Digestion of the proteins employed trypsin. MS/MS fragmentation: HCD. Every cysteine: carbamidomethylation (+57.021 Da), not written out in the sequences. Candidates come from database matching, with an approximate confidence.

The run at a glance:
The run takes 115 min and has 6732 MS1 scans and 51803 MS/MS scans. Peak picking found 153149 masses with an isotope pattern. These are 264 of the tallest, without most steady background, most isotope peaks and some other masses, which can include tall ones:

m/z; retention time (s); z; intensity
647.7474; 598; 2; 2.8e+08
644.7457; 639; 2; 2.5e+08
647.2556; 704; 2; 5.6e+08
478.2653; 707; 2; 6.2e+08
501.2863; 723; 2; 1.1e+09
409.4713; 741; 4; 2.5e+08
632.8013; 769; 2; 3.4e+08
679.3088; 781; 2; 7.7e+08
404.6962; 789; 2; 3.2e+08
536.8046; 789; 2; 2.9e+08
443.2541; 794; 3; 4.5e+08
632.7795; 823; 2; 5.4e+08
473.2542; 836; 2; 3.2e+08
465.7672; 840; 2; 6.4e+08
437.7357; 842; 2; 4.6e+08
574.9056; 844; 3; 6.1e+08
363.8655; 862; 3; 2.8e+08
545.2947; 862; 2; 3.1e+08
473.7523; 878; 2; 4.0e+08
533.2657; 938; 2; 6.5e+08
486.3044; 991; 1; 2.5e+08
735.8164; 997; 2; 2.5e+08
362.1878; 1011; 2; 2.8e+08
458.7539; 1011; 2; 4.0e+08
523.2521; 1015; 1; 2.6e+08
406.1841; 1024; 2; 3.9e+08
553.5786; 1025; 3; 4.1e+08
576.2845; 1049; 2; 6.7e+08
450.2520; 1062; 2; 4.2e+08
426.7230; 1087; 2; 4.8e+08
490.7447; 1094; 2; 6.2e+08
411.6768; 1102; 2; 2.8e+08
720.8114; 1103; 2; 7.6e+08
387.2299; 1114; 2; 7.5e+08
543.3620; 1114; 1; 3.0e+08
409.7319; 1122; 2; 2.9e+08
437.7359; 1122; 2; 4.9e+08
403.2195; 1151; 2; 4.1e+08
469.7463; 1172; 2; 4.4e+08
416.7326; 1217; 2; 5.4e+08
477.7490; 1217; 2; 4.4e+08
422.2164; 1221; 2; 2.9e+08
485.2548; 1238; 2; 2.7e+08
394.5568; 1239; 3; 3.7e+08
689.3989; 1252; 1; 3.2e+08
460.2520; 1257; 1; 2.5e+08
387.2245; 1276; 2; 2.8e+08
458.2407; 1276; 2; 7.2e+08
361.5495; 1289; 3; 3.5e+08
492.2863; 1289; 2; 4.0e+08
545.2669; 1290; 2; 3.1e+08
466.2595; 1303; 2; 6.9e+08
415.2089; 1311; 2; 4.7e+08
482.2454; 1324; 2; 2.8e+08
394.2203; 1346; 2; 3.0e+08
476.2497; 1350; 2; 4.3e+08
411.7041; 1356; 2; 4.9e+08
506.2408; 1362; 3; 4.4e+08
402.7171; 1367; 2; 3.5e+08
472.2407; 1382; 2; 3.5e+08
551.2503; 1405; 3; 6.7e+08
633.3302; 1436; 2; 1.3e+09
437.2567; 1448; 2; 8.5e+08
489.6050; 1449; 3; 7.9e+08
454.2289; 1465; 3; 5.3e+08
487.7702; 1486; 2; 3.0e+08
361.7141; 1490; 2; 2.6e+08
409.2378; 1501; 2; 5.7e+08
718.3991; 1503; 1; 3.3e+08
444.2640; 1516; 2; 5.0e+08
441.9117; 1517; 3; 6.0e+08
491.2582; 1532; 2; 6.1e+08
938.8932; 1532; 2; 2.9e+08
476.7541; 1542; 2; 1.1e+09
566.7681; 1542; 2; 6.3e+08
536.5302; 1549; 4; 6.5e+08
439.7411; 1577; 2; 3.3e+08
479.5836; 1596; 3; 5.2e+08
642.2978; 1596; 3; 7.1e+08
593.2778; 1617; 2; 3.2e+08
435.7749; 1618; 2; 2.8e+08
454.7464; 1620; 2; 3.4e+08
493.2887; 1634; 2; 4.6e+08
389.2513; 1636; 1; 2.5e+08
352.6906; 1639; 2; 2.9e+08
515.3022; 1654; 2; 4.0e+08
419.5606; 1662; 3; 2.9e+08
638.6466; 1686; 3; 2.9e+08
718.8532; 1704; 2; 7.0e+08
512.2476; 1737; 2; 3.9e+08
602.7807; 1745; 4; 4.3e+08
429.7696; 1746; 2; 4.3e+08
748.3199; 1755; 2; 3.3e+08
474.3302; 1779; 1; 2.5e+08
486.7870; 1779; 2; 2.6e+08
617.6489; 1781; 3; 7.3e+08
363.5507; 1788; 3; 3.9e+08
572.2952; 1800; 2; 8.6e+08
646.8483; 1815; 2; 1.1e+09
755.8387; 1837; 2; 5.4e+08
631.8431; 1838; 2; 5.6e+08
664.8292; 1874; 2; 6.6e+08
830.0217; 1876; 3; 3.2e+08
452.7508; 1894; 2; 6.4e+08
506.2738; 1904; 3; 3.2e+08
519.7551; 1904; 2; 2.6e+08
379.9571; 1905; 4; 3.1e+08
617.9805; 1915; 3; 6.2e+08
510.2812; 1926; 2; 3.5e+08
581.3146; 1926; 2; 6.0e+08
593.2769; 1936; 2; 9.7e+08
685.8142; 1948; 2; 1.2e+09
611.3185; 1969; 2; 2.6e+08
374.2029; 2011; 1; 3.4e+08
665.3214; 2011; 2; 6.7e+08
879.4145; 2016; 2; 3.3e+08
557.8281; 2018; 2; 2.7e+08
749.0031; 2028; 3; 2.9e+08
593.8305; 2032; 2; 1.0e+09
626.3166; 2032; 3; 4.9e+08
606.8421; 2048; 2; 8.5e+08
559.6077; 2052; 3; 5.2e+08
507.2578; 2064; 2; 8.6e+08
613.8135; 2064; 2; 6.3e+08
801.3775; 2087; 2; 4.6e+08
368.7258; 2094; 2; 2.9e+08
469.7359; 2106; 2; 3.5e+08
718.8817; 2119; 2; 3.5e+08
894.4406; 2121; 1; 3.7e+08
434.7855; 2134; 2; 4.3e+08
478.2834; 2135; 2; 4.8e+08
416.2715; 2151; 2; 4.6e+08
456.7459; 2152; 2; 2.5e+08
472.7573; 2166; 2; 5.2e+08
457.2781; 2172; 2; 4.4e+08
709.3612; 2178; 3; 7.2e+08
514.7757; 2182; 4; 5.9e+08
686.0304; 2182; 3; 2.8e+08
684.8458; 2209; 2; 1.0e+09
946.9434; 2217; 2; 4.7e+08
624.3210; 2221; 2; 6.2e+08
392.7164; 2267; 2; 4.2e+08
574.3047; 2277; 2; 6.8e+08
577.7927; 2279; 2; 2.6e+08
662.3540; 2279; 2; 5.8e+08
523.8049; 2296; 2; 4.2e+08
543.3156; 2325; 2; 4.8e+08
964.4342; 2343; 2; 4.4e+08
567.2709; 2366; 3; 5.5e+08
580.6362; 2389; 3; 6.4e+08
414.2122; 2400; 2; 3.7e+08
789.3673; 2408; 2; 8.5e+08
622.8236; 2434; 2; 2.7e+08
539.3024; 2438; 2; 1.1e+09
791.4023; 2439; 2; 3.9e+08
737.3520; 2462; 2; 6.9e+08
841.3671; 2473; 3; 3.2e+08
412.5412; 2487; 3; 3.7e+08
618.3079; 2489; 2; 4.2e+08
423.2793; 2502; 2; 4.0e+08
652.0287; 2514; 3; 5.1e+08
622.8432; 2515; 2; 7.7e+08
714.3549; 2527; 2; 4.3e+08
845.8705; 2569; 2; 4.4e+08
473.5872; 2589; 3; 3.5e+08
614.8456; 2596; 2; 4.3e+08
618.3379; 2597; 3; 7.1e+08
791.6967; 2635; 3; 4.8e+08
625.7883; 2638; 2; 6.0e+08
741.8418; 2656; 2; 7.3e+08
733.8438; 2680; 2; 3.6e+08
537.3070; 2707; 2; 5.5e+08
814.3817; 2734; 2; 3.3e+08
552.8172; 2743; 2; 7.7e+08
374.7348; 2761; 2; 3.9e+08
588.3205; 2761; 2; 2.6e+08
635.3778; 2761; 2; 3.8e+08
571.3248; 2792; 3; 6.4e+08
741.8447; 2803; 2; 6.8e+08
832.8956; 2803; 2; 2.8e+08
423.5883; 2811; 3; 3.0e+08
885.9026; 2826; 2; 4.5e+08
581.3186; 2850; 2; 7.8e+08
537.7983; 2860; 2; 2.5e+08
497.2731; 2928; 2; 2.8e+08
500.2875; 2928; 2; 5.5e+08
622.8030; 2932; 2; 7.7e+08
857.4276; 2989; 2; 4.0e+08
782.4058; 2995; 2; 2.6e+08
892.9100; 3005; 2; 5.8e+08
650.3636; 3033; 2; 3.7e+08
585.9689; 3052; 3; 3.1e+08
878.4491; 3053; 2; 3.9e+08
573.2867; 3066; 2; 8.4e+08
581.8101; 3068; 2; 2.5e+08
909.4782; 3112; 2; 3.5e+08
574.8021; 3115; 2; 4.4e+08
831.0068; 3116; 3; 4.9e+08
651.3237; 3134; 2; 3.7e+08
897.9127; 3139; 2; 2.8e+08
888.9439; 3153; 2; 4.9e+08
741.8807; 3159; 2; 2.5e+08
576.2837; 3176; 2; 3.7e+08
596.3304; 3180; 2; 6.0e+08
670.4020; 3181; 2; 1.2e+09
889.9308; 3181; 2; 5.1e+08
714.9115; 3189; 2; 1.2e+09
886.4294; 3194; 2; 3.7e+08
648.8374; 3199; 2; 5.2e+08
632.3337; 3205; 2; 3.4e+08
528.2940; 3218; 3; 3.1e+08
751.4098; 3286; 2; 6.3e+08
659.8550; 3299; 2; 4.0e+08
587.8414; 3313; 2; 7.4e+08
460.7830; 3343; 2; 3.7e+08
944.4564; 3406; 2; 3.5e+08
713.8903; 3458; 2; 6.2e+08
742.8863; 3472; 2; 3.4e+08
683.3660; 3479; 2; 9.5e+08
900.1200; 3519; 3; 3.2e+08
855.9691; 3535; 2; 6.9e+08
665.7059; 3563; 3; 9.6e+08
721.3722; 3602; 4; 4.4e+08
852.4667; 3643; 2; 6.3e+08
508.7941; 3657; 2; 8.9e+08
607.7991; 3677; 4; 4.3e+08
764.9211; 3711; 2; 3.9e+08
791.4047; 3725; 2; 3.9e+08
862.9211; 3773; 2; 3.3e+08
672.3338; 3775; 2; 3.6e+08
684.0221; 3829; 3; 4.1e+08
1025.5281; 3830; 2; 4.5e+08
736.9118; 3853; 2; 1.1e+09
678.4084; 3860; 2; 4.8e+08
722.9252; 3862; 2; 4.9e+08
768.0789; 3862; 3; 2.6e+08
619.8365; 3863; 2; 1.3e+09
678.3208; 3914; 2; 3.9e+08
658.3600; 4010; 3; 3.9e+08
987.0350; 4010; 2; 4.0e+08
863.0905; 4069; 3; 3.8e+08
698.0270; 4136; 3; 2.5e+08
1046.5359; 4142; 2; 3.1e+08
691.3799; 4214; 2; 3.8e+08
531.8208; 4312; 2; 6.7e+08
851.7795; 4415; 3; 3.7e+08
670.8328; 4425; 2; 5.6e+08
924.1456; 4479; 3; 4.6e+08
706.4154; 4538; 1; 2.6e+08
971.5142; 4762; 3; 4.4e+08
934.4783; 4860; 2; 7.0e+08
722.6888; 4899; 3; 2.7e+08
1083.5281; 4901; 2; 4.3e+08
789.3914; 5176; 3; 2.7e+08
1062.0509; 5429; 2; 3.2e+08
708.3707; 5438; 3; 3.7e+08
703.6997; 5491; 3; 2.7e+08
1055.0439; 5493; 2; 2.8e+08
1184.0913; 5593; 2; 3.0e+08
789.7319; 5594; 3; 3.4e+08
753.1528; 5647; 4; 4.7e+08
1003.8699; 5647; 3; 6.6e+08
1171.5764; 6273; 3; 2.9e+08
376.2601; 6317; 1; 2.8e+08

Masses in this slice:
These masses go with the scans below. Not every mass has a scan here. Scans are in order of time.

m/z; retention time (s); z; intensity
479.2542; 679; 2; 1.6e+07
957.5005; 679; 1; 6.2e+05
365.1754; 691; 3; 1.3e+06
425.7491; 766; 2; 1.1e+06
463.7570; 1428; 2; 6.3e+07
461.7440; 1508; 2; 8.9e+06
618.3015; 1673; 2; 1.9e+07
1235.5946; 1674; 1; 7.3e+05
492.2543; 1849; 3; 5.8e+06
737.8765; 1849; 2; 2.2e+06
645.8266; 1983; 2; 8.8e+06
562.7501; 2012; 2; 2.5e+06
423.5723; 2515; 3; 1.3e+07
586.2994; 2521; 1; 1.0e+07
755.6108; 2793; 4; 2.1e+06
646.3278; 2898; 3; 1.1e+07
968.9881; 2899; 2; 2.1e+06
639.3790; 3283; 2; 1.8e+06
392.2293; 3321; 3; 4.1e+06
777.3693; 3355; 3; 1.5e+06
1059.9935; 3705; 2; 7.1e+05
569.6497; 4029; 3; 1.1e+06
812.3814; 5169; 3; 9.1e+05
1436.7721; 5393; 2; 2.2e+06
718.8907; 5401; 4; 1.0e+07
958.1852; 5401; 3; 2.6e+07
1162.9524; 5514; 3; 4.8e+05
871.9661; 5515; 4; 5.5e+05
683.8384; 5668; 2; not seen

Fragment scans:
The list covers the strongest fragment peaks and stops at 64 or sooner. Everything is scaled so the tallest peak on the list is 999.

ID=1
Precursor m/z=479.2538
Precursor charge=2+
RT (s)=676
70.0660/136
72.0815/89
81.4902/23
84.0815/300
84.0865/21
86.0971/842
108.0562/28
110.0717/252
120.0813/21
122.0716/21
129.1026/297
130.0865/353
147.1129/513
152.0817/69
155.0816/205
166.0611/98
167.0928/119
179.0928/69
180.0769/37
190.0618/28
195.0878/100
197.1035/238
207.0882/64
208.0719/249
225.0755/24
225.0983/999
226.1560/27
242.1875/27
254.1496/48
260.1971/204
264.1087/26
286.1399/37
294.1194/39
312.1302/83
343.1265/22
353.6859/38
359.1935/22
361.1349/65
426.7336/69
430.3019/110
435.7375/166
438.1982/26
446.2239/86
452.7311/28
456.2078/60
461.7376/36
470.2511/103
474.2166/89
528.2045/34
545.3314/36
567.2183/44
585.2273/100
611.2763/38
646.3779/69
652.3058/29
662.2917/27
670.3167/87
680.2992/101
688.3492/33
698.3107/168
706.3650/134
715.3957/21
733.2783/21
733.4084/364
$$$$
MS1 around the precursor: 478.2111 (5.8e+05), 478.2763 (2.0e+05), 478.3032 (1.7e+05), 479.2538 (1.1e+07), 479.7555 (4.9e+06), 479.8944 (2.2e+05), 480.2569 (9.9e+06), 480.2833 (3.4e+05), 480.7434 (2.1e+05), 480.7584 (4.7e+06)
ID: SHSTDGLIK, 99%
Fragment matches:
- b2, 225.0983
- imm. L/I, 86.0971
- y1, 147.1129
- y7, 733.4084
- y1-NH3, 130.0865
- imm. K-NH3, 84.0815
- y1-H2O, 129.1026
- imm. H, 110.0717
- a2, 197.1035
- y2, 260.1971
- b7, 698.3107
- y8++, 435.7375
- y4, 430.3019
- precursor-H2O++, 470.2511
- b7-H2O, 680.2992
- b6, 585.2273
- a7, 670.3167
- b3, 312.1302
- y8-H2O++, 426.7336
- y6, 646.3779
- internal STDG, 361.1349
- b2-H2O, 207.0882
- b6-H2O, 567.2183
- b3-H2O, 294.1194
- internal DGL, 286.1399
- y5, 545.3314
- b5, 528.2045
- y2-H2O, 242.1875
- y7-H2O, 715.3957

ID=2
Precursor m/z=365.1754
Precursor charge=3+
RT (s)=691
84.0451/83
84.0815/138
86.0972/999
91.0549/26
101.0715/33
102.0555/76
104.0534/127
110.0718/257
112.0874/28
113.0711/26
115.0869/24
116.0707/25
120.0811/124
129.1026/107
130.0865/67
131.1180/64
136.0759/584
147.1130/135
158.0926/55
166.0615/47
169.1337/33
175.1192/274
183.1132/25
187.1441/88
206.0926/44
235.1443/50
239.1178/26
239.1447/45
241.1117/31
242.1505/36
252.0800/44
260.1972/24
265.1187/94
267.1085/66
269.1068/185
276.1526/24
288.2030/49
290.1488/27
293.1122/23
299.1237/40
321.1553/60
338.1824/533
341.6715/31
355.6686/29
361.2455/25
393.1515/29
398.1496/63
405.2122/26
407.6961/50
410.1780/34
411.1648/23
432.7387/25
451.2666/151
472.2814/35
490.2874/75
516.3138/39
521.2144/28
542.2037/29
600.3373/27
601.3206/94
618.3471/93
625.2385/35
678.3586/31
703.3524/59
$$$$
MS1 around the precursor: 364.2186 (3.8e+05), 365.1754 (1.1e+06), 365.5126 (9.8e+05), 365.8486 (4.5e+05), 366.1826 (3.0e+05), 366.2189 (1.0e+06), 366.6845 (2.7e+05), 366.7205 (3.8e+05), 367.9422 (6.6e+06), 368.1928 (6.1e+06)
ID: MHESGTIYR, 99%
Fragment matches:
- imm. L/I, 86.0972
- imm. Y, 136.0759
- y2, 338.1824
- y1, 175.1192
- imm. H, 110.0718
- b2, 269.1068
- y3, 451.2666
- imm. M, 104.0534
- imm. E-H2O, 84.0451
- imm. E, 102.0555
- internal HE, 267.1085
- b3, 398.1496
- y2-NH3, 321.1553
- y1-NH3, 158.0926
- b6-H2O, 625.2385
- a2, 241.1117
- y6-H2O, 678.3586
- b5, 542.2037
- imm. R-NH3, 112.0874
- internal HESG, 411.1648

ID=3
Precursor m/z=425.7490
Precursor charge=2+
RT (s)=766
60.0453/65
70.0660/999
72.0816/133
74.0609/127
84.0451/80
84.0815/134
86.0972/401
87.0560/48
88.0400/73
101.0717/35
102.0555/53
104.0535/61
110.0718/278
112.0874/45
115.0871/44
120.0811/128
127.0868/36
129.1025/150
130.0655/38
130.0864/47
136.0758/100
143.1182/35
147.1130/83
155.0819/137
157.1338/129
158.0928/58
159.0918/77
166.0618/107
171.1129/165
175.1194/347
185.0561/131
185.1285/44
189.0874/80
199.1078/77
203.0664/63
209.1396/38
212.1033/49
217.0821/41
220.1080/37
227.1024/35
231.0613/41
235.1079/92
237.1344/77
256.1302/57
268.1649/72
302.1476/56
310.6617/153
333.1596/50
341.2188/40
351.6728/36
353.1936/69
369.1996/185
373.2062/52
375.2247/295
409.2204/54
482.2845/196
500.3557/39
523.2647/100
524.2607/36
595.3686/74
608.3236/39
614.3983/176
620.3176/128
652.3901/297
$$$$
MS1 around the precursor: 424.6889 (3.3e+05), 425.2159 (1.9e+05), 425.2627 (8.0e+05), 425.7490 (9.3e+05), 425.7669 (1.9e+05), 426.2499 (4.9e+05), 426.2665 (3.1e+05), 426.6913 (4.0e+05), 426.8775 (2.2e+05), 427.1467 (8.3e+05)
ID: TPGLIGHR, 99%
Fragment matches:
- imm. P, 70.0660
- imm. L/I, 86.0972
- y1, 175.1194
- y6, 652.3901
- y7++, 375.2247
- imm. H, 110.0718
- y4, 482.2845
- y3, 369.1996
- a2, 171.1129
- internal PG, 155.0819
- a1, 74.0609
- b2, 199.1078
- y5, 595.3686
- internal PGL, 268.1649
- y1-NH3, 158.0928
- b3, 256.1302
- imm. R-NH3, 112.0874
- internal GLIG, 341.2188
- internal PG-CO, 127.0868

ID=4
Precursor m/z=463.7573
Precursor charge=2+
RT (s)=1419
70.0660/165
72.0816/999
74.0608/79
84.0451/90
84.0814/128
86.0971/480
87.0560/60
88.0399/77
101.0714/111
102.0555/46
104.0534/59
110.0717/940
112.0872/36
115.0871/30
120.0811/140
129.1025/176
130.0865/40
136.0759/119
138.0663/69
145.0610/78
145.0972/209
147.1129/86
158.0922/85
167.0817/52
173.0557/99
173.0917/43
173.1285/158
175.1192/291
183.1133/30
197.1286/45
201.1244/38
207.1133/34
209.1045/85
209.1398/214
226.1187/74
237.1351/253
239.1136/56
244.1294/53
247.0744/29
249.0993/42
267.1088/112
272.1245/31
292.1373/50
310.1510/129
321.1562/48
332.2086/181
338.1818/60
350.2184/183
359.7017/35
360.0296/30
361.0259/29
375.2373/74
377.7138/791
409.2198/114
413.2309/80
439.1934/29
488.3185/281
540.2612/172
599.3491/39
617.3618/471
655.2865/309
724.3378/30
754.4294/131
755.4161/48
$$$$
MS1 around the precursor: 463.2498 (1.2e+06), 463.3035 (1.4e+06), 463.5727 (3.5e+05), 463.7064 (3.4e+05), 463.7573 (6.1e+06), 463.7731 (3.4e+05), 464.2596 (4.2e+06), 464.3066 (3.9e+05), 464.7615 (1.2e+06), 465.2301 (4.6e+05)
ID: TAHELSLR, 99%
Fragment matches:
- imm. H, 110.0717
- y6++, 377.7138
- imm. L/I, 86.0971
- y5, 617.3618
- y1, 175.1192
- y4, 488.3185
- a2, 145.0972
- internal LS-CO, 173.1285
- b3, 310.1510
- internal HE, 267.1088
- imm. E-H2O, 84.0451
- y1-NH3, 158.0922
- internal AH, 209.1045
- y7++, 413.2309
- a1, 74.0608
- y3, 375.2373
- internal HE-CO, 239.1136
- b3-H2O, 292.1373
- imm. E, 102.0555
- b2, 173.0917
- internal HE-H2O, 249.0993
- y5-H2O, 599.3491
- internal LS, 201.1244
- imm. R-NH3, 112.0872
- internal LS-H2O, 183.1133
- b4, 439.1934

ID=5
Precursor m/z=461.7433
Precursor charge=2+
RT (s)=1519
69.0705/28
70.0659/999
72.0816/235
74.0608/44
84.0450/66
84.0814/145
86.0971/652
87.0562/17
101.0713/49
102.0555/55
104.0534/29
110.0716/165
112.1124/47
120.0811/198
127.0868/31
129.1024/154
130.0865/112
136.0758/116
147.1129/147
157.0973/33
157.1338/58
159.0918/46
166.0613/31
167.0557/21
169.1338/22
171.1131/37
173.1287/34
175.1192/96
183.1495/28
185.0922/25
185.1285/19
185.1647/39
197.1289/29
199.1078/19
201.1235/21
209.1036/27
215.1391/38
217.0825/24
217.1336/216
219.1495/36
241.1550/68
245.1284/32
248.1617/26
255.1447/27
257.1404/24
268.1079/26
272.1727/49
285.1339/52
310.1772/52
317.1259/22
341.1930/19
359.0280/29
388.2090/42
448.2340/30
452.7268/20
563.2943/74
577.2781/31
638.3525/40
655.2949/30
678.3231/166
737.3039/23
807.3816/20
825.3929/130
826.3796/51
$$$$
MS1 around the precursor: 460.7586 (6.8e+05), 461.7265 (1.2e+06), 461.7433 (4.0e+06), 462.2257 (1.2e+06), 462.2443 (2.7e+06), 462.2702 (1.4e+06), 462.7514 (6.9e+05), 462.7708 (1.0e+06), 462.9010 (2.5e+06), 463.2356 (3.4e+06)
ID: FHATFATK, 50%
Fragment matches:
- imm. F, 120.0811
- imm. H, 110.0716
- y1-H2O, 129.1024
- y1, 147.1129
- imm. K-NH3, 84.0814
- y1-NH3, 130.0865
- b2, 285.1339
- imm. T, 74.0608
- y7++, 388.2090
- y6, 638.3525
- y2, 248.1617
- a2, 257.1404

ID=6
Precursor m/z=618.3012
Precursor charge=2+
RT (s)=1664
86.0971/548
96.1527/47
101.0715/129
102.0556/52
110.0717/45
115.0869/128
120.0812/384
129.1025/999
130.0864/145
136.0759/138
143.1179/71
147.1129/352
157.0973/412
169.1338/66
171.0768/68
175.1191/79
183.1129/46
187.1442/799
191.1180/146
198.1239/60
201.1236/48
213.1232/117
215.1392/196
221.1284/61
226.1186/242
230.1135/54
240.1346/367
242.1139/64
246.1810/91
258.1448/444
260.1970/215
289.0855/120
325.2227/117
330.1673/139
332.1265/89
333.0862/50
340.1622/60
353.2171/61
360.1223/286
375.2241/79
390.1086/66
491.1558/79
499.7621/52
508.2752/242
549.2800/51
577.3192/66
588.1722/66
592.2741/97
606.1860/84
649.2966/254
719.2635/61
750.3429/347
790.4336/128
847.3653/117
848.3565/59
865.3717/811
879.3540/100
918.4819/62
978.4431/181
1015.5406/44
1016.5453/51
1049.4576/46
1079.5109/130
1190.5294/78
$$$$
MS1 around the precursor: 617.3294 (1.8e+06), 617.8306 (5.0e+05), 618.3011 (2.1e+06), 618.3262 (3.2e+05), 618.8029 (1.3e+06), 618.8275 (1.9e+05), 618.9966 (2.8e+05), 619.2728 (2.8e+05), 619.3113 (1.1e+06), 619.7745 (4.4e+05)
ID: GVTIDTGGCDLK, 99%
Fragment matches:
- a2, 129.1025
- y8, 865.3717
- internal TI-CO, 187.1442
- imm. L/I, 86.0971
- b3, 258.1448
- b2, 157.0973
- b3-H2O, 240.1346
- y1, 147.1129
- y7, 750.3429
- y6, 649.2966
- y2, 260.1970
- internal TI, 215.1392
- y1-NH3, 130.0864
- internal TID, 330.1673
- y10, 1079.5109
- y8-H2O, 847.3653
- y5, 592.2741
- y3, 375.2241
- internal GGCD, 390.1086
- b4-H2O, 353.2171
- internal GCD, 333.0862
- internal VT, 201.1236
- internal VT-H2O, 183.1129

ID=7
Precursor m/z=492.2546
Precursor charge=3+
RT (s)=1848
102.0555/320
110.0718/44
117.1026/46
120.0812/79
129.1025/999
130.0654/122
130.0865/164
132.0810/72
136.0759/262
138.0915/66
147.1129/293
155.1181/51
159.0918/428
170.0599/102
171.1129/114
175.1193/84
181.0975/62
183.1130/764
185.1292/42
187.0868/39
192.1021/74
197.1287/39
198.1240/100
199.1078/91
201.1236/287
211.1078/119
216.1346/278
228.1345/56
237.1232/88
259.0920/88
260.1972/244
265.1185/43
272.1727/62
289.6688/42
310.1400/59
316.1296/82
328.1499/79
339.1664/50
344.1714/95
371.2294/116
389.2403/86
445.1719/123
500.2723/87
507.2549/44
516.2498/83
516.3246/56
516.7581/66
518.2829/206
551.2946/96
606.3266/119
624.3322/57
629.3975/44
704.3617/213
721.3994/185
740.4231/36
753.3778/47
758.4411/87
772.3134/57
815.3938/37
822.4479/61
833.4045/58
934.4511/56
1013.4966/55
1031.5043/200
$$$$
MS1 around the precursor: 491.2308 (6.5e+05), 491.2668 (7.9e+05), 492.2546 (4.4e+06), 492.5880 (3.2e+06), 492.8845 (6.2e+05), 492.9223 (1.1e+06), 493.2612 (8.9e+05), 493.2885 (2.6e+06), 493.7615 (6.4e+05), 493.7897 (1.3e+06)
ID: EVSKPTEWEEIK, 99%
Fragment matches:
- y1-H2O, 129.1025
- imm. W, 159.0918
- a1, 102.0555
- y1, 147.1129
- a2, 201.1236
- y2, 260.1972
- y5, 704.3617
- y4, 518.2829
- y8, 1031.5043
- y1-NH3, 130.0865
- internal EWE, 445.1719
- b2-H2O, 211.1078
- y3-H2O, 371.2294
- y5-NH3++, 344.1714
- y4-H2O, 500.2723
- y3, 389.2403
- internal PTE, 328.1499
- internal PTE-H2O, 310.1400
- y6, 833.4045
- internal PTEWEE, 772.3134
- b6-H2O, 624.3322
- y7, 934.4511
- y8-H2O, 1013.4966
- b7-H2O, 753.3778
- y8-H2O++, 507.2549
- y6-H2O, 815.3938

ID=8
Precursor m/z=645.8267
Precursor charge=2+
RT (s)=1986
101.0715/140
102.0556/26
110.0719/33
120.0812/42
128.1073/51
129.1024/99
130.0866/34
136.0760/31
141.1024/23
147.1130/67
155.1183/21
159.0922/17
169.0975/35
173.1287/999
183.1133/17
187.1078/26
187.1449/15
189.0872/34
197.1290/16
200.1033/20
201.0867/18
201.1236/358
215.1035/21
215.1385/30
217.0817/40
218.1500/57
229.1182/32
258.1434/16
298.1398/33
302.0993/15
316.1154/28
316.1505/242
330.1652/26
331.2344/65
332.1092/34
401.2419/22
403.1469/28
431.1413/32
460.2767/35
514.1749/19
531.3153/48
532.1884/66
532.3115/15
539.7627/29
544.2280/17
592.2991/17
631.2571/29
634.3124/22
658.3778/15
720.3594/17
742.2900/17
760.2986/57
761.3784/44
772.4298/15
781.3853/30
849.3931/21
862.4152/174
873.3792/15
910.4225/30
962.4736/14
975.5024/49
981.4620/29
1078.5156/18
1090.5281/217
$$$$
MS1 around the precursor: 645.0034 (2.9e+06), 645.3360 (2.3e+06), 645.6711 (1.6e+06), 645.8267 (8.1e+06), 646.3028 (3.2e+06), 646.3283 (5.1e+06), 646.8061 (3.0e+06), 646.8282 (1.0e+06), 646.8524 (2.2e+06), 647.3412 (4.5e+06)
ID: TVDITDDAEIAK, 99%
Fragment matches:
- a2, 173.1287
- b2, 201.1236
- b3, 316.1505
- y10, 1090.5281
- y8, 862.4152
- y1-H2O, 129.1024
- y1, 147.1130
- y3, 331.2344
- y2, 218.1500
- y9, 975.5024
- y5, 531.3153
- internal TD, 217.0817
- y4, 460.2767
- internal TDD, 332.1092
- y1-NH3, 130.0866
- internal TD-CO, 189.0872
- b3-H2O, 298.1398
- internal DI, 229.1182
- internal DDAE, 431.1413
- internal IT, 215.1385
- internal DAE, 316.1154
- internal TDDA, 403.1469
- imm. E, 102.0556
- internal DIT, 330.1652
- internal AE, 201.0867
- b2-H2O, 183.1133
- internal IT-H2O, 197.1290
- internal DDA, 302.0993
- internal IT-CO, 187.1449
Further peaks fit a co-eluting peptide: DVPAEFSTAEAR [z=2] - b2 215.1035, y6 634.3124, y7 781.3853, y8 910.4225, y9 981.4620, y10 1078.5156

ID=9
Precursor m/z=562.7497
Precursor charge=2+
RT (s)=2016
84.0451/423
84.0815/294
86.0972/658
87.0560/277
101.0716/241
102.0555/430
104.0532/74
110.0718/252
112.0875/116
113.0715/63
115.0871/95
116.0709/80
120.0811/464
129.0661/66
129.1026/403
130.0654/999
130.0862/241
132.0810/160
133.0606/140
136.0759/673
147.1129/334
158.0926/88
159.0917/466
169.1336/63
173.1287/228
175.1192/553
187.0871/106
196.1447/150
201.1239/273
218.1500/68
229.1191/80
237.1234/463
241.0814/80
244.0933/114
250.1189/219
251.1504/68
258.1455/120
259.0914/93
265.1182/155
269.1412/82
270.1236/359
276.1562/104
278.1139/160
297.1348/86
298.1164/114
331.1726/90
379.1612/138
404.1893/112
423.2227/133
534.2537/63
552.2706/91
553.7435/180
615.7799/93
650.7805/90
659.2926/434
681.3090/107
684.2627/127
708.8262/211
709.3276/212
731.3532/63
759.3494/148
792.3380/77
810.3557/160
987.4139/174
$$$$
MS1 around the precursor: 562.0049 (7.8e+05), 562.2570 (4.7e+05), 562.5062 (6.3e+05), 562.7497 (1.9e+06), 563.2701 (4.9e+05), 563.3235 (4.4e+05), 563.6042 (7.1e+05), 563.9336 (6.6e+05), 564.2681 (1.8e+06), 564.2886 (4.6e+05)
ID: QWEEEFEK, 99%
Fragment matches:
- imm. W, 159.0917
- imm. F, 120.0811
- imm. E, 102.0555
- imm. E-H2O, 84.0451
- y1-H2O, 129.1026
- y1, 147.1129
- imm. K-NH3, 84.0815
- y1-NH3, 130.0862
- a1, 101.0716
- precursor-H2O++, 553.7435
- y6, 810.3557
- y3, 423.2227
- b5-H2O, 684.2627
- y2-H2O, 258.1455
- b2-NH3, 298.1164
- y5, 681.3090
- y2, 276.1562
- y4, 552.2706
- b2-H2O, 297.1348
- y6-H2O, 792.3380
- y4-H2O, 534.2537

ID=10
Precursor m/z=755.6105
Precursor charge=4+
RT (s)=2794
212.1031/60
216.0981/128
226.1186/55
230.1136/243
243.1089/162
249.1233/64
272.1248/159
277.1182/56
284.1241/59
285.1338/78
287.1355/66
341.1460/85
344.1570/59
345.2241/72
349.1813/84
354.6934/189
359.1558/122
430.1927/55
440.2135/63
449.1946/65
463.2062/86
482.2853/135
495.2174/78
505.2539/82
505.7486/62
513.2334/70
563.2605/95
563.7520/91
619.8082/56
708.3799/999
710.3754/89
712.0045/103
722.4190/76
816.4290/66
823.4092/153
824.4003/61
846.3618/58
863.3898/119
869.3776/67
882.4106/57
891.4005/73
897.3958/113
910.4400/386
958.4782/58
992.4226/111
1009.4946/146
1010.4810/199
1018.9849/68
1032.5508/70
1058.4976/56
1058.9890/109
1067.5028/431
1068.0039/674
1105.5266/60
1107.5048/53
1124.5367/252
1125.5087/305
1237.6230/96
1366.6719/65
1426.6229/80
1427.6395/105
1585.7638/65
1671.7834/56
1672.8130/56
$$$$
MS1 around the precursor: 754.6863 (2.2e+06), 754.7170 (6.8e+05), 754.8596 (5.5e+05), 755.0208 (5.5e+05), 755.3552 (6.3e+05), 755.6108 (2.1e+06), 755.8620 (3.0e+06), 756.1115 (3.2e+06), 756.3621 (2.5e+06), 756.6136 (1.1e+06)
ID: SAAEATAGNLPGNGHSAFEIDVSDPEHVAR, 99%
Fragment matches:
- y6, 708.3799
- y20++ M+1, 1068.0039
- y20++, 1067.5028
- y8, 910.4400
- y10, 1124.5367
- b3, 230.1136
- y6++, 354.6934
- internal AGN, 243.1089
- internal AAE, 272.1248
- y7, 823.4092
- y9, 1009.4946
- y4, 482.2853
- b4, 359.1558
- y20-NH3++, 1058.9890
- y20+++, 712.0045
- y11, 1237.6230
- internal PGNGH, 463.2062
- b4-H2O, 341.1460
- y9++, 505.2539
- y3, 345.2241
- b6-H2O, 513.2334
- y19++, 1018.9849
- y12, 1366.6719
- internal FE-CO, 249.1233
- b3-H2O, 212.1031
- internal TAGN, 344.1570
- internal FE, 277.1182
- y20-H2O++, 1058.4976
- y15, 1671.7834
- b5, 430.1927
- y10-NH3, 1107.5048

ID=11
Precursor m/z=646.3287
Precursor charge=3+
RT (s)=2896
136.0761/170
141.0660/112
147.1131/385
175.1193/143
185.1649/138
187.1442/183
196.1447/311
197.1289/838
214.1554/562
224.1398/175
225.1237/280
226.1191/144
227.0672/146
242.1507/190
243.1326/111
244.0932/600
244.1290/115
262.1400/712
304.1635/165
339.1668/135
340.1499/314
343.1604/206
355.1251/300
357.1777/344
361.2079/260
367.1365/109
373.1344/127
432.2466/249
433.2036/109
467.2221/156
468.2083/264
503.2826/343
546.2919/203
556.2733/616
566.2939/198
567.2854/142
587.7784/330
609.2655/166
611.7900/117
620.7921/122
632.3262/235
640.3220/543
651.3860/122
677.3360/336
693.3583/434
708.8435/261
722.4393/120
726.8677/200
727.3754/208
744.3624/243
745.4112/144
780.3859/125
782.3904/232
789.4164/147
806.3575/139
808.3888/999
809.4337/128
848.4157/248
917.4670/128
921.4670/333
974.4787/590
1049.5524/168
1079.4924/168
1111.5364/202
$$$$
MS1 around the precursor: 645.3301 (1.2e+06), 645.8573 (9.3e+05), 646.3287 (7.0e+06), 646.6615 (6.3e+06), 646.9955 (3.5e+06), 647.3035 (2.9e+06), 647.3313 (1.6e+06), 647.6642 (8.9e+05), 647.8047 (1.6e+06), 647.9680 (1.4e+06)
ID: QLDQVLEHGGDIEAAVDK, 99%
Fragment matches:
- y2, 262.1400
- y11++, 556.2733
- internal DQ, 244.0932
- y10, 974.4787
- a2, 214.1554
- precursor-H2O+++, 640.3220
- y1, 147.1131
- b3, 357.1777
- y5, 503.2826
- y13++, 677.3360
- b11-H2O++, 587.7784
- b3-NH3, 340.1499
- b2-NH3, 225.1237
- b4-NH3, 468.2083
- b13-H2O++, 708.8435
- y3, 361.2079
- y4, 432.2466
- y16++, 848.4157
- b14-H2O++, 744.3624
- y6, 632.3262
- y15-NH3++, 782.3904
- y14++ M+1, 727.3754
- internal DQV, 343.1604
- y11, 1111.5364
- y14++, 726.8677
- b5-H2O, 566.2939
- b2, 242.1507
- b2-H2O, 224.1398
- b4-H2O, 467.2221
- y7, 745.4112
- b3-H2O, 339.1668
- y9, 917.4670
- y12++, 620.7921
- y12-H2O++, 611.7900
- y2-H2O, 244.1290
- internal LE, 243.1326
- internal HGGD, 367.1365
Further peaks fit a co-eluting peptide: EDQIDFLEER [z=2] - y1 175.1193, y2 304.1635, b3 373.1344, y3 433.2036, y4 546.2919, y5 693.3583, y6 808.3888, y7 921.4670

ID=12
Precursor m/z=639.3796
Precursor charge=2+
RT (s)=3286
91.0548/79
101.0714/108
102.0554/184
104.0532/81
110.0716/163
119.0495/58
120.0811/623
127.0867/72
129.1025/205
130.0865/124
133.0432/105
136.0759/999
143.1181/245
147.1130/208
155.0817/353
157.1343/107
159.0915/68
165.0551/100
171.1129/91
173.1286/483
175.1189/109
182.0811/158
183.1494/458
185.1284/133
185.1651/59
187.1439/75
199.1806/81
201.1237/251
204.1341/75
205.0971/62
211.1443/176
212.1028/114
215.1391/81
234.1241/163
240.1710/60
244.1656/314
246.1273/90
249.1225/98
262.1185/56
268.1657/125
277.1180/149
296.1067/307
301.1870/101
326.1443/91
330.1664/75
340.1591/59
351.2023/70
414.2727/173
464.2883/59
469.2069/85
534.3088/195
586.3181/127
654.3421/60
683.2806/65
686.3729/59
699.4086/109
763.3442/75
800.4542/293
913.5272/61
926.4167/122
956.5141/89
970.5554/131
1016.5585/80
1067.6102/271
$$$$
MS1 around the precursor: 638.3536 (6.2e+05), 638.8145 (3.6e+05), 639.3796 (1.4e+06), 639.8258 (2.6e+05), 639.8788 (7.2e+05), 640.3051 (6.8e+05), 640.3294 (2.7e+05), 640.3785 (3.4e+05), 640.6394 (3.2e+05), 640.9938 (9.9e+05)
ID: PLPGITIGDIGPK, 99%
Fragment matches:
- a2, 183.1494
- y2, 244.1656
- y8, 800.4542
- y11, 1067.6102
- y1, 147.1130
- y1-H2O, 129.1025
- y11++, 534.3088
- b2, 211.1443
- y4, 414.2727
- y10, 970.5554
- y6, 586.3181
- internal LPG, 268.1657
- y1-NH3, 130.0865
- y7, 699.4086
- y3, 301.1870
- y9, 913.5272

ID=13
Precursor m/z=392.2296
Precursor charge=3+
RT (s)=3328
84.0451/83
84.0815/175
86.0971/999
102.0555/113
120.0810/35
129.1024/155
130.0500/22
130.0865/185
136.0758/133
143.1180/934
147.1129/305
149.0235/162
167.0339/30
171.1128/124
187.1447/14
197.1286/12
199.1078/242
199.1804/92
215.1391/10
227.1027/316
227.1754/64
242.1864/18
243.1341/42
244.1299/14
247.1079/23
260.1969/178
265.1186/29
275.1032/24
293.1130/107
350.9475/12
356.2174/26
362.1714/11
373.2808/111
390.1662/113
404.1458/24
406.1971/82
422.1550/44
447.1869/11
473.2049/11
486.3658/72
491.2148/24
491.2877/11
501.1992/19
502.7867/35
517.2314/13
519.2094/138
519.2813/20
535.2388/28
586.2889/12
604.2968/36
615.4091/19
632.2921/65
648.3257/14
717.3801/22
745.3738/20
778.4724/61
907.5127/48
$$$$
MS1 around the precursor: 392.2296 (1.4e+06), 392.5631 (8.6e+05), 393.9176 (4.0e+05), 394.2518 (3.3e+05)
ID: GIPEYELLIK, 99%
Fragment matches:
- imm. L/I, 86.0971
- a2, 143.1180
- internal PE, 227.1027
- y1, 147.1129
- internal PE-CO, 199.1078
- y1-NH3, 130.0865
- y2, 260.1969
- imm. K-NH3, 84.0815
- y1-H2O, 129.1024
- internal PEYE, 519.2094
- imm. Y, 136.0758
- b2, 171.1128
- imm. E, 102.0555
- internal PEY, 390.1662
- y3, 373.2808
- internal EY, 293.1130
- internal LL-CO, 199.1804
- imm. E-H2O, 84.0451
- internal YEL, 406.1971
- y4, 486.3658
- internal PEYEL, 632.2921
- internal LL, 227.1754
- y6, 778.4724
- y7, 907.5127
- internal EYE, 422.1550
- internal EL, 243.1341
- y8++, 502.7867
- internal EY-CO, 265.1186
- internal EYEL, 535.2388
- internal ELL, 356.2174
- internal EYE-H2O, 404.1458
- internal EY-H2O, 275.1032
- internal PEYELL, 745.3738
- internal YELL, 519.2813
- y5, 615.4091
- y2-H2O, 242.1864
- y3++, 187.1447
- internal EL-CO, 215.1391

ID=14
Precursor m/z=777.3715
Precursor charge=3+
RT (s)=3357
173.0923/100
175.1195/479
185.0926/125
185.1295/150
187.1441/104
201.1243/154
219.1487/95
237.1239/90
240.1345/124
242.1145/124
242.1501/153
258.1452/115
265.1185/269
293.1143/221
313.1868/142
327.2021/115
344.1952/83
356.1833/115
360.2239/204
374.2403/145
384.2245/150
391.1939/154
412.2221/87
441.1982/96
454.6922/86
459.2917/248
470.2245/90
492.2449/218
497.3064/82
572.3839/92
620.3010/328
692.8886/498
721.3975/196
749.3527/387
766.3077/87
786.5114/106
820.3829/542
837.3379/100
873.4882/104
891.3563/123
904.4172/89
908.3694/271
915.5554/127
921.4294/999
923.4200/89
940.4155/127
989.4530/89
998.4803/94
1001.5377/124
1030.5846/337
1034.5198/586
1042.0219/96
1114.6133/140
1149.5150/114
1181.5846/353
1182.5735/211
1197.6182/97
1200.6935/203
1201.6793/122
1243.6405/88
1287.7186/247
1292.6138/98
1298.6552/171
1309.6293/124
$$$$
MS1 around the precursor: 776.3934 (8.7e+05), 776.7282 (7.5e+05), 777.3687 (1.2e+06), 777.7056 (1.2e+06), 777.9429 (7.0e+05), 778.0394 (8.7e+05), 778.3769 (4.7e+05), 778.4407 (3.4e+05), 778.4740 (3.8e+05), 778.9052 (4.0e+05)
ID: YESSNNAAALQFLTAEQTTDR, 99%
Fragment matches:
- y8, 921.4294
- y9, 1034.5198
- y7, 820.3829
- y1, 175.1195
- y6, 749.3527
- y10, 1181.5846
- y5, 620.3010
- b9, 908.3694
- a2, 265.1185
- b2, 293.1143
- y4, 492.2449
- y3, 391.1939
- internal LQ, 242.1501
- internal AL, 185.1295
- internal AALQ, 384.2245
- internal ALQ, 313.1868
- y11, 1309.6293
- b9-NH3, 891.3563
- internal AAAL, 327.2021
- b11, 1149.5150
- b8, 837.3379
- internal TA, 173.0923
- y11-NH3, 1292.6138
- b7, 766.3077

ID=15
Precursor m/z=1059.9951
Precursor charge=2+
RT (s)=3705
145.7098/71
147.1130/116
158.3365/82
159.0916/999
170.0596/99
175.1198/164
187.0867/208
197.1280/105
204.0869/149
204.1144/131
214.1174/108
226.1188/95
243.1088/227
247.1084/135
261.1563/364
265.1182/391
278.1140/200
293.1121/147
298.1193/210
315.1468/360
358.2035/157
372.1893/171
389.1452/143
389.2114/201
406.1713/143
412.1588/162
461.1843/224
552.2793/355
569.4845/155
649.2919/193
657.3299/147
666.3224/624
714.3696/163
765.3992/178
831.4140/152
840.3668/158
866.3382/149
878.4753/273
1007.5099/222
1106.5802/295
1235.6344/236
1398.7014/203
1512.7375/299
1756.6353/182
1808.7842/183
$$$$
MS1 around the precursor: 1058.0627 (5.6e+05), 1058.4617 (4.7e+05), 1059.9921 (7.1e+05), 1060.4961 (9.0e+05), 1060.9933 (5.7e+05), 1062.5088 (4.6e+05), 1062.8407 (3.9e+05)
ID: EYWQNYEVELVNYQNK, 99%
Fragment matches:
- imm. W, 159.0916
- y5, 666.3224
- a2, 265.1182
- y2, 261.1563
- internal WQ, 315.1468
- y4, 552.2793
- y12, 1512.7375
- y9, 1106.5802
- y7, 878.4753
- y10, 1235.6344
- internal QN, 243.1088
- b3-H2O, 461.1843
- y8, 1007.5099
- y11, 1398.7014
- y3, 389.2114
- internal NY, 278.1140
- y5-NH3, 649.2919
- y6, 765.3992
- y3-NH3, 372.1893
- b6-H2O, 866.3382
- b2, 293.1121
- internal QNY, 406.1713
- y1, 147.1130
- internal VN, 214.1174

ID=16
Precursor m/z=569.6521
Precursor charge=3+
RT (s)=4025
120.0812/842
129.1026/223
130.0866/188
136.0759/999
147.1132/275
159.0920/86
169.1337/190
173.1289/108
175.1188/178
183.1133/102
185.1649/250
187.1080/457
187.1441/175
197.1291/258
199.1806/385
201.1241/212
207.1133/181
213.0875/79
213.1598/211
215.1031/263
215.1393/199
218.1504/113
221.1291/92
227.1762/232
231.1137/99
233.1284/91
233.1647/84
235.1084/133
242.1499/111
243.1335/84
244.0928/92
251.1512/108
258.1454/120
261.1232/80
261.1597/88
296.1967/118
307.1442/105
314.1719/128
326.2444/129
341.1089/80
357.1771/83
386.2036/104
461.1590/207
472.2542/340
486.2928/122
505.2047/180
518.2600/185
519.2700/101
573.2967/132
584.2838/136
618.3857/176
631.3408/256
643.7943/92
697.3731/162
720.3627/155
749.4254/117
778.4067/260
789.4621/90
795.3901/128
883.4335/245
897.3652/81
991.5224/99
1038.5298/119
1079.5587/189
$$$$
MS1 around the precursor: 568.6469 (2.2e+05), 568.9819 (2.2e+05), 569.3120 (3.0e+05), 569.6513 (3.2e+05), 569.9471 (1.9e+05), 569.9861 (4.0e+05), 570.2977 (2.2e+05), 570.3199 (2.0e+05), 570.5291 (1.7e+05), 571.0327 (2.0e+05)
ID: LIVIETPYFLDQQK, 99%
Fragment matches:
- imm. Y, 136.0759
- imm. F, 120.0812
- a2, 199.1806
- y1, 147.1132
- y6, 778.4067
- y5, 631.3408
- b2, 227.1762
- y1-H2O, 129.1026
- y1-NH3, 130.0866
- y4, 518.2600
- b3, 326.2444
- y2-NH3, 258.1454
- y8, 1038.5298
- y3-NH3, 386.2036
- internal LDQ, 357.1771
Further peaks fit a co-eluting peptide: QDNFIVNQMSSIIAK [z=3] - y2 218.1504, b2 244.0928, b4 505.2047, y6 618.3857, y7 749.4254, y9 991.5224

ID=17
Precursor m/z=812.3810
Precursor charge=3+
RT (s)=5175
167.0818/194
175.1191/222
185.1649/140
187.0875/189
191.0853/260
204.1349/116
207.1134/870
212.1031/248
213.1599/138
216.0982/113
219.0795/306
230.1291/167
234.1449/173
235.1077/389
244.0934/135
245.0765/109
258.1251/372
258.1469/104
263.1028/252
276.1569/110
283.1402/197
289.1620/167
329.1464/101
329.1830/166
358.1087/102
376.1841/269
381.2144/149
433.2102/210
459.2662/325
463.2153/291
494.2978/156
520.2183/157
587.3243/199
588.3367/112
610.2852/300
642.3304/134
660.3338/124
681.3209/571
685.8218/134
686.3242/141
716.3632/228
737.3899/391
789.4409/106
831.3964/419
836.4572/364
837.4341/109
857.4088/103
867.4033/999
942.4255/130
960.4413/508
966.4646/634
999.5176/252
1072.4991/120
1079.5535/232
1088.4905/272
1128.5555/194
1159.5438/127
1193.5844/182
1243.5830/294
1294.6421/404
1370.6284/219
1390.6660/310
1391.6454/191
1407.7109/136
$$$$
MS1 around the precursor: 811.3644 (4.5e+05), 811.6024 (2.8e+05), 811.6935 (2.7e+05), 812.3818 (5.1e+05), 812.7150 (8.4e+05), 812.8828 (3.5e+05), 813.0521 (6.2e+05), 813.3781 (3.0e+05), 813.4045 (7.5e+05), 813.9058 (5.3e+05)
ID: AWFDLFGLDPNAQEDEQGINR, 99%
Fragment matches:
- y8, 960.4413
- y7, 831.3964
- b2, 258.1251
- y4, 459.2662
- y9, 1088.4905
- internal FDL, 376.1841
- y6, 716.3632
- y1, 175.1191
- y12, 1370.6284
- internal DLFG, 433.2102
- y5, 587.3243
- internal PNA, 283.1402
- a2, 230.1291
- y2, 289.1620
- b4, 520.2183
- y12++ M+1, 686.3242
- y12++, 685.8218
- y8-H2O, 942.4255
- y10, 1159.5438
- internal AQE, 329.1464

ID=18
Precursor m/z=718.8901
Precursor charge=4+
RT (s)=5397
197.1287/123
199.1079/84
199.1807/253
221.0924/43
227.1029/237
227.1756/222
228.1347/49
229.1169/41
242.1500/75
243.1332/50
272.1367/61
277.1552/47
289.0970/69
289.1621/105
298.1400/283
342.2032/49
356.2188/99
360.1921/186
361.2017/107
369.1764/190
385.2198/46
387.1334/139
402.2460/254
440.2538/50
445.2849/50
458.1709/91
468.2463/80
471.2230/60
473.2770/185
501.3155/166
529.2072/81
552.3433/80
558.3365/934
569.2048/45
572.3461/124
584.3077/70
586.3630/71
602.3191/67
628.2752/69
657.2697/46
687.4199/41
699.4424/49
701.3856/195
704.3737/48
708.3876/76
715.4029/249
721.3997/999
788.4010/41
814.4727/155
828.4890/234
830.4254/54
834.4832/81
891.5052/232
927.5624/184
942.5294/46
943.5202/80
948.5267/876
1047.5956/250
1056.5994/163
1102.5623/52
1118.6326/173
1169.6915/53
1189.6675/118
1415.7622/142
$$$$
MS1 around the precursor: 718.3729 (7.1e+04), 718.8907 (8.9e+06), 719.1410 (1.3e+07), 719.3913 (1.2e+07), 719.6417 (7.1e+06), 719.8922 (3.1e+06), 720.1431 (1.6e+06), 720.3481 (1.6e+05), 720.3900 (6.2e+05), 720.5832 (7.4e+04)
ID: LLEPVYLVEIQCPEAAVGGIYGVLNR, 99%
Fragment matches:
- y6, 721.3997
- y5, 558.3365
- y9, 948.5267
- internal PEA, 298.1400
- y3, 402.2460
- a2, 199.1807
- y10, 1047.5956
- b6, 715.4029
- internal EP, 227.1029
- b7, 828.4890
- y8, 891.5052
- b2, 227.1756
- internal PVYLVE, 701.3856
- internal PEAA, 369.1764
- internal PVY, 360.1921
- internal PVYL, 473.2770
- b8, 927.5624
- y11, 1118.6326
- y4, 501.3155
- b9, 1056.5994
- y14, 1415.7622
- internal CPE, 387.1334
- internal PVYLV, 572.3461
- internal PV, 197.1287
- y12, 1189.6675
- y6++, 361.2017
- y2, 289.1621
- b3, 356.2188
- internal CPEA, 458.1709
- internal EP-CO, 199.1079
- y7, 834.4832
- b5, 552.3433
- internal PEAAV, 468.2463
- y14++, 708.3876
- internal IQ, 242.1500
- internal QC, 289.0970
- y2-NH3, 272.1367
- b10, 1169.6915
- internal LE, 243.1332
- internal LVE, 342.2032
- internal LN, 228.1347
- y6-NH3, 704.3737
- internal YL, 277.1552
- y3-NH3, 385.2198
- internal YG, 221.0924
- y15++, 788.4010
- internal VE, 229.1169

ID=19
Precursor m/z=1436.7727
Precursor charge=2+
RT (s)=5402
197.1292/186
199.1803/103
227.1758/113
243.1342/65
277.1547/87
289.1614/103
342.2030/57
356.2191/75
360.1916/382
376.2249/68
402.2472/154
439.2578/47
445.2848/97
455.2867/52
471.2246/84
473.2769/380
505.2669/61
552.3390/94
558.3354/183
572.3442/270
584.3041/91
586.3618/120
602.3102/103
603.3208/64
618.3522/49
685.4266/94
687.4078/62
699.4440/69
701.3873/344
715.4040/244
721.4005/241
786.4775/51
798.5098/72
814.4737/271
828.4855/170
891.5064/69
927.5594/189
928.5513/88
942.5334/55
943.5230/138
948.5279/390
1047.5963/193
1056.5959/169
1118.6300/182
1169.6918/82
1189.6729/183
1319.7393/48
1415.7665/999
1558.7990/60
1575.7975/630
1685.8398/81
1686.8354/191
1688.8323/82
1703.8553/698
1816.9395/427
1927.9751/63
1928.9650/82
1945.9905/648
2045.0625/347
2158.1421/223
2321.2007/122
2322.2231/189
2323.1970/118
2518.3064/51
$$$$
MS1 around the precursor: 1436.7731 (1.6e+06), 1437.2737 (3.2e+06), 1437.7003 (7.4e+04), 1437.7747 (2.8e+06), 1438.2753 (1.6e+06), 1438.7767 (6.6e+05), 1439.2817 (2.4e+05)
The same neutral mass as scan 18, at another charge and at about the same time. Shared peaks include scan 18's y5, y6, y8, y9, y10, y11, y12 and y14.
ID: LLEPVYLVEIQCPEAAVGGIYGVLNR, 99%
Fragment matches:
- y14, 1415.7665
- y16, 1703.8553
- y18, 1945.9905
- y15, 1575.7975
- y17, 1816.9395
- y9, 948.5279
- internal PVY, 360.1916
- internal PVYL, 473.2769
- y19, 2045.0625
- internal PVYLVE, 701.3873
- internal PVYLV, 572.3442
- b6, 715.4040
- y6, 721.4005
- y20, 2158.1421
- y10, 1047.5963
- y16-NH3, 1686.8354
- y21 M+1, 2322.2231
- b8, 927.5594
- internal PV, 197.1292
- y5, 558.3354
- y12, 1189.6729
- y11, 1118.6300
- b7, 828.4855
- b9, 1056.5959
- y3, 402.2472
- y21, 2321.2007
- b2, 227.1758
- a2, 199.1803
- y2, 289.1614
- b5, 552.3390
- internal YL, 277.1547
- y18-NH3, 1928.9650
- b10, 1169.6918
- y16-H2O, 1685.8398
- b3, 356.2191
- y8, 891.5064
- internal VYL, 376.2249
- internal LE, 243.1342
- y18-H2O, 1927.9751
- a6, 687.4078
- internal YLVE, 505.2669
- internal LVE, 342.2030
- internal LVEI, 455.2867
- internal LEPV, 439.2578

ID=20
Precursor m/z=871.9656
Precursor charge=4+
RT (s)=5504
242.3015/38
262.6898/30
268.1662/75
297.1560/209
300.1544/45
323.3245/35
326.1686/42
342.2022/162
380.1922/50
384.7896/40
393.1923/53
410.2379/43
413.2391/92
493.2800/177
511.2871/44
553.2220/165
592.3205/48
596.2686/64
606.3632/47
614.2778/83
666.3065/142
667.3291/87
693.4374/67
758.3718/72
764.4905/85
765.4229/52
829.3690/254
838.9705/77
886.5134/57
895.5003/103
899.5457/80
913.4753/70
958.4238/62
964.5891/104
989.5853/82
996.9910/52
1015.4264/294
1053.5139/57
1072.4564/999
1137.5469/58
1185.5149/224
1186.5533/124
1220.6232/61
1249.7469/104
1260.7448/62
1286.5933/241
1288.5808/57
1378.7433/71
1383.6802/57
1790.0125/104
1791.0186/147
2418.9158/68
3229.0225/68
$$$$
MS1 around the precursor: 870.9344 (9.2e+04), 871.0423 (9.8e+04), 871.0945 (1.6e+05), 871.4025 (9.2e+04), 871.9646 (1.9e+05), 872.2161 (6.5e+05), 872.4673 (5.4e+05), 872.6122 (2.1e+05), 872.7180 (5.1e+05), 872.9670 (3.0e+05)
ID: IDLAQDGLSIANVRPLIPQALTIGGEYICSMR, 90%
Fragment matches:
- y9, 1072.4564
- y8, 1015.4264
- y6, 829.3690
- y11, 1286.5933
- internal PQA, 297.1560
- y4, 553.2220
- b3, 342.2022
- b17 M+1, 1791.0186
- y5, 666.3065
- b17, 1790.0125
- b4, 413.2391
- b16++, 838.9705
- b17-H2O++, 886.5134
- y3, 393.1923
- internal DLA, 300.1544
- internal PQALT, 511.2871
- internal IPQA, 410.2379

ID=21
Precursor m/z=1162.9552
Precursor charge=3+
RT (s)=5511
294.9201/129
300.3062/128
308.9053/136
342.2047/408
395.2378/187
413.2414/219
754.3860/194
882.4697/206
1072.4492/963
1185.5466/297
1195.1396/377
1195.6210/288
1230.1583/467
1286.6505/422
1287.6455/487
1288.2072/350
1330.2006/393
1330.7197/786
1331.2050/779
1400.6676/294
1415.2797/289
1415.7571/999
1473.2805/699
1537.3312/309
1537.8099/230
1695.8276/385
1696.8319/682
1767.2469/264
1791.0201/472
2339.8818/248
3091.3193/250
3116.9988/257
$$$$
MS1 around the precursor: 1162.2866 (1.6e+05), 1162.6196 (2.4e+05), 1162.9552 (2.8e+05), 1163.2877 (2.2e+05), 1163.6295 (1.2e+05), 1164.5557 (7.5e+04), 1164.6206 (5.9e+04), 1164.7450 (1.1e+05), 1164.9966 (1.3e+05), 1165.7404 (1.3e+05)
ID: IDLAQDGLSIAN[Deamidated]VRPLIPQALTIGGEYICSMR as its M+1 isotope, 70%; alternatively IDLAQDGLSIANVRPLIPQALTIGGEYICSMR as its M+2 isotope, 20%
Either deamidation, or the instrument picked a heavier isotope.
Fragment matches for the first candidate:
- y26++, 1415.7571
- y9, 1072.4492
- y24++, 1330.7197
- y27++, 1473.2805
- y15 M+1, 1696.8319
- b17, 1791.0201
- b3, 342.2047
- y15, 1695.8276
- y21++, 1195.1396
- y28++, 1537.3312
- y10, 1185.5466
- b4, 413.2414
- b4-H2O, 395.2378

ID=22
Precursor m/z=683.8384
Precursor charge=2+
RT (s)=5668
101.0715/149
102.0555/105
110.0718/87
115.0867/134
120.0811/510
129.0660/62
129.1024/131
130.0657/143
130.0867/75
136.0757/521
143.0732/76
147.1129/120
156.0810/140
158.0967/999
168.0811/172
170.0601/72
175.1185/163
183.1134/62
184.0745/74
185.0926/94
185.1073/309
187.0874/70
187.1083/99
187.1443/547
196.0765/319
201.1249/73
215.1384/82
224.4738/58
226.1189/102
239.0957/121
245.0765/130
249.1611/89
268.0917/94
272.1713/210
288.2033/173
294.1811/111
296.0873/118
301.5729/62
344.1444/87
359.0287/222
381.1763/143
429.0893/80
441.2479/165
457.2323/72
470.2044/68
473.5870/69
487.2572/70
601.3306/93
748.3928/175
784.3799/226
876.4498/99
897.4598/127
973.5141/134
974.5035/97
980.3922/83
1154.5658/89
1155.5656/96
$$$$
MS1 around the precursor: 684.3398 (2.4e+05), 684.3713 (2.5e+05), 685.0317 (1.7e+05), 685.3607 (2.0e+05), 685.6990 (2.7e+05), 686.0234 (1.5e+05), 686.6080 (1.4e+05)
ID: no reliable match

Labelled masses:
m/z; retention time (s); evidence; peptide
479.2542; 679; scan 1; SHSTDGLIK
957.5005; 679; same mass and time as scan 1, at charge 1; SHSTDGLIK
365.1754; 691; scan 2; MHESGTIYR
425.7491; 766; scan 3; TPGLIGHR
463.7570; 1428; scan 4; TAHELSLR
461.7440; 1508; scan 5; FHATFATK (uncertain)
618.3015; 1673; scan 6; GVTIDTGGCDLK
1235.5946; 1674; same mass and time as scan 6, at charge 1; GVTIDTGGCDLK
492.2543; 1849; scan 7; EVSKPTEWEEIK
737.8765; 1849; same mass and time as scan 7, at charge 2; EVSKPTEWEEIK
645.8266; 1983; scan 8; TVDITDDAEIAK
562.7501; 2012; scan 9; QWEEEFEK
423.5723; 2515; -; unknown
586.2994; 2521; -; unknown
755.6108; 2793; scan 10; SAAEATAGNLPGNGHSAFEIDVSDPEHVAR
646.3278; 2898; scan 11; QLDQVLEHGGDIEAAVDK
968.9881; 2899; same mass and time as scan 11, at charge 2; QLDQVLEHGGDIEAAVDK
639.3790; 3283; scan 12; PLPGITIGDIGPK
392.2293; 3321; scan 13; GIPEYELLIK
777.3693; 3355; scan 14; YESSNNAAALQFLTAEQTTDR
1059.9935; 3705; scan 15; EYWQNYEVELVNYQNK
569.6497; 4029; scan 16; LIVIETPYFLDQQK
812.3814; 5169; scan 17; AWFDLFGLDPNAQEDEQGINR
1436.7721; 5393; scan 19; LLEPVYLVEIQCPEAAVGGIYGVLNR
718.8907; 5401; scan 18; LLEPVYLVEIQCPEAAVGGIYGVLNR
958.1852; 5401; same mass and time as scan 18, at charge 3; LLEPVYLVEIQCPEAAVGGIYGVLNR
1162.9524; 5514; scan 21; IDLAQDGLSIAN[Deamidated]VRPLIPQALTIGGEYICSMR as its M+1 isotope (uncertain)
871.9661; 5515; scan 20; IDLAQDGLSIANVRPLIPQALTIGGEYICSMR
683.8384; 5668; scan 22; unknown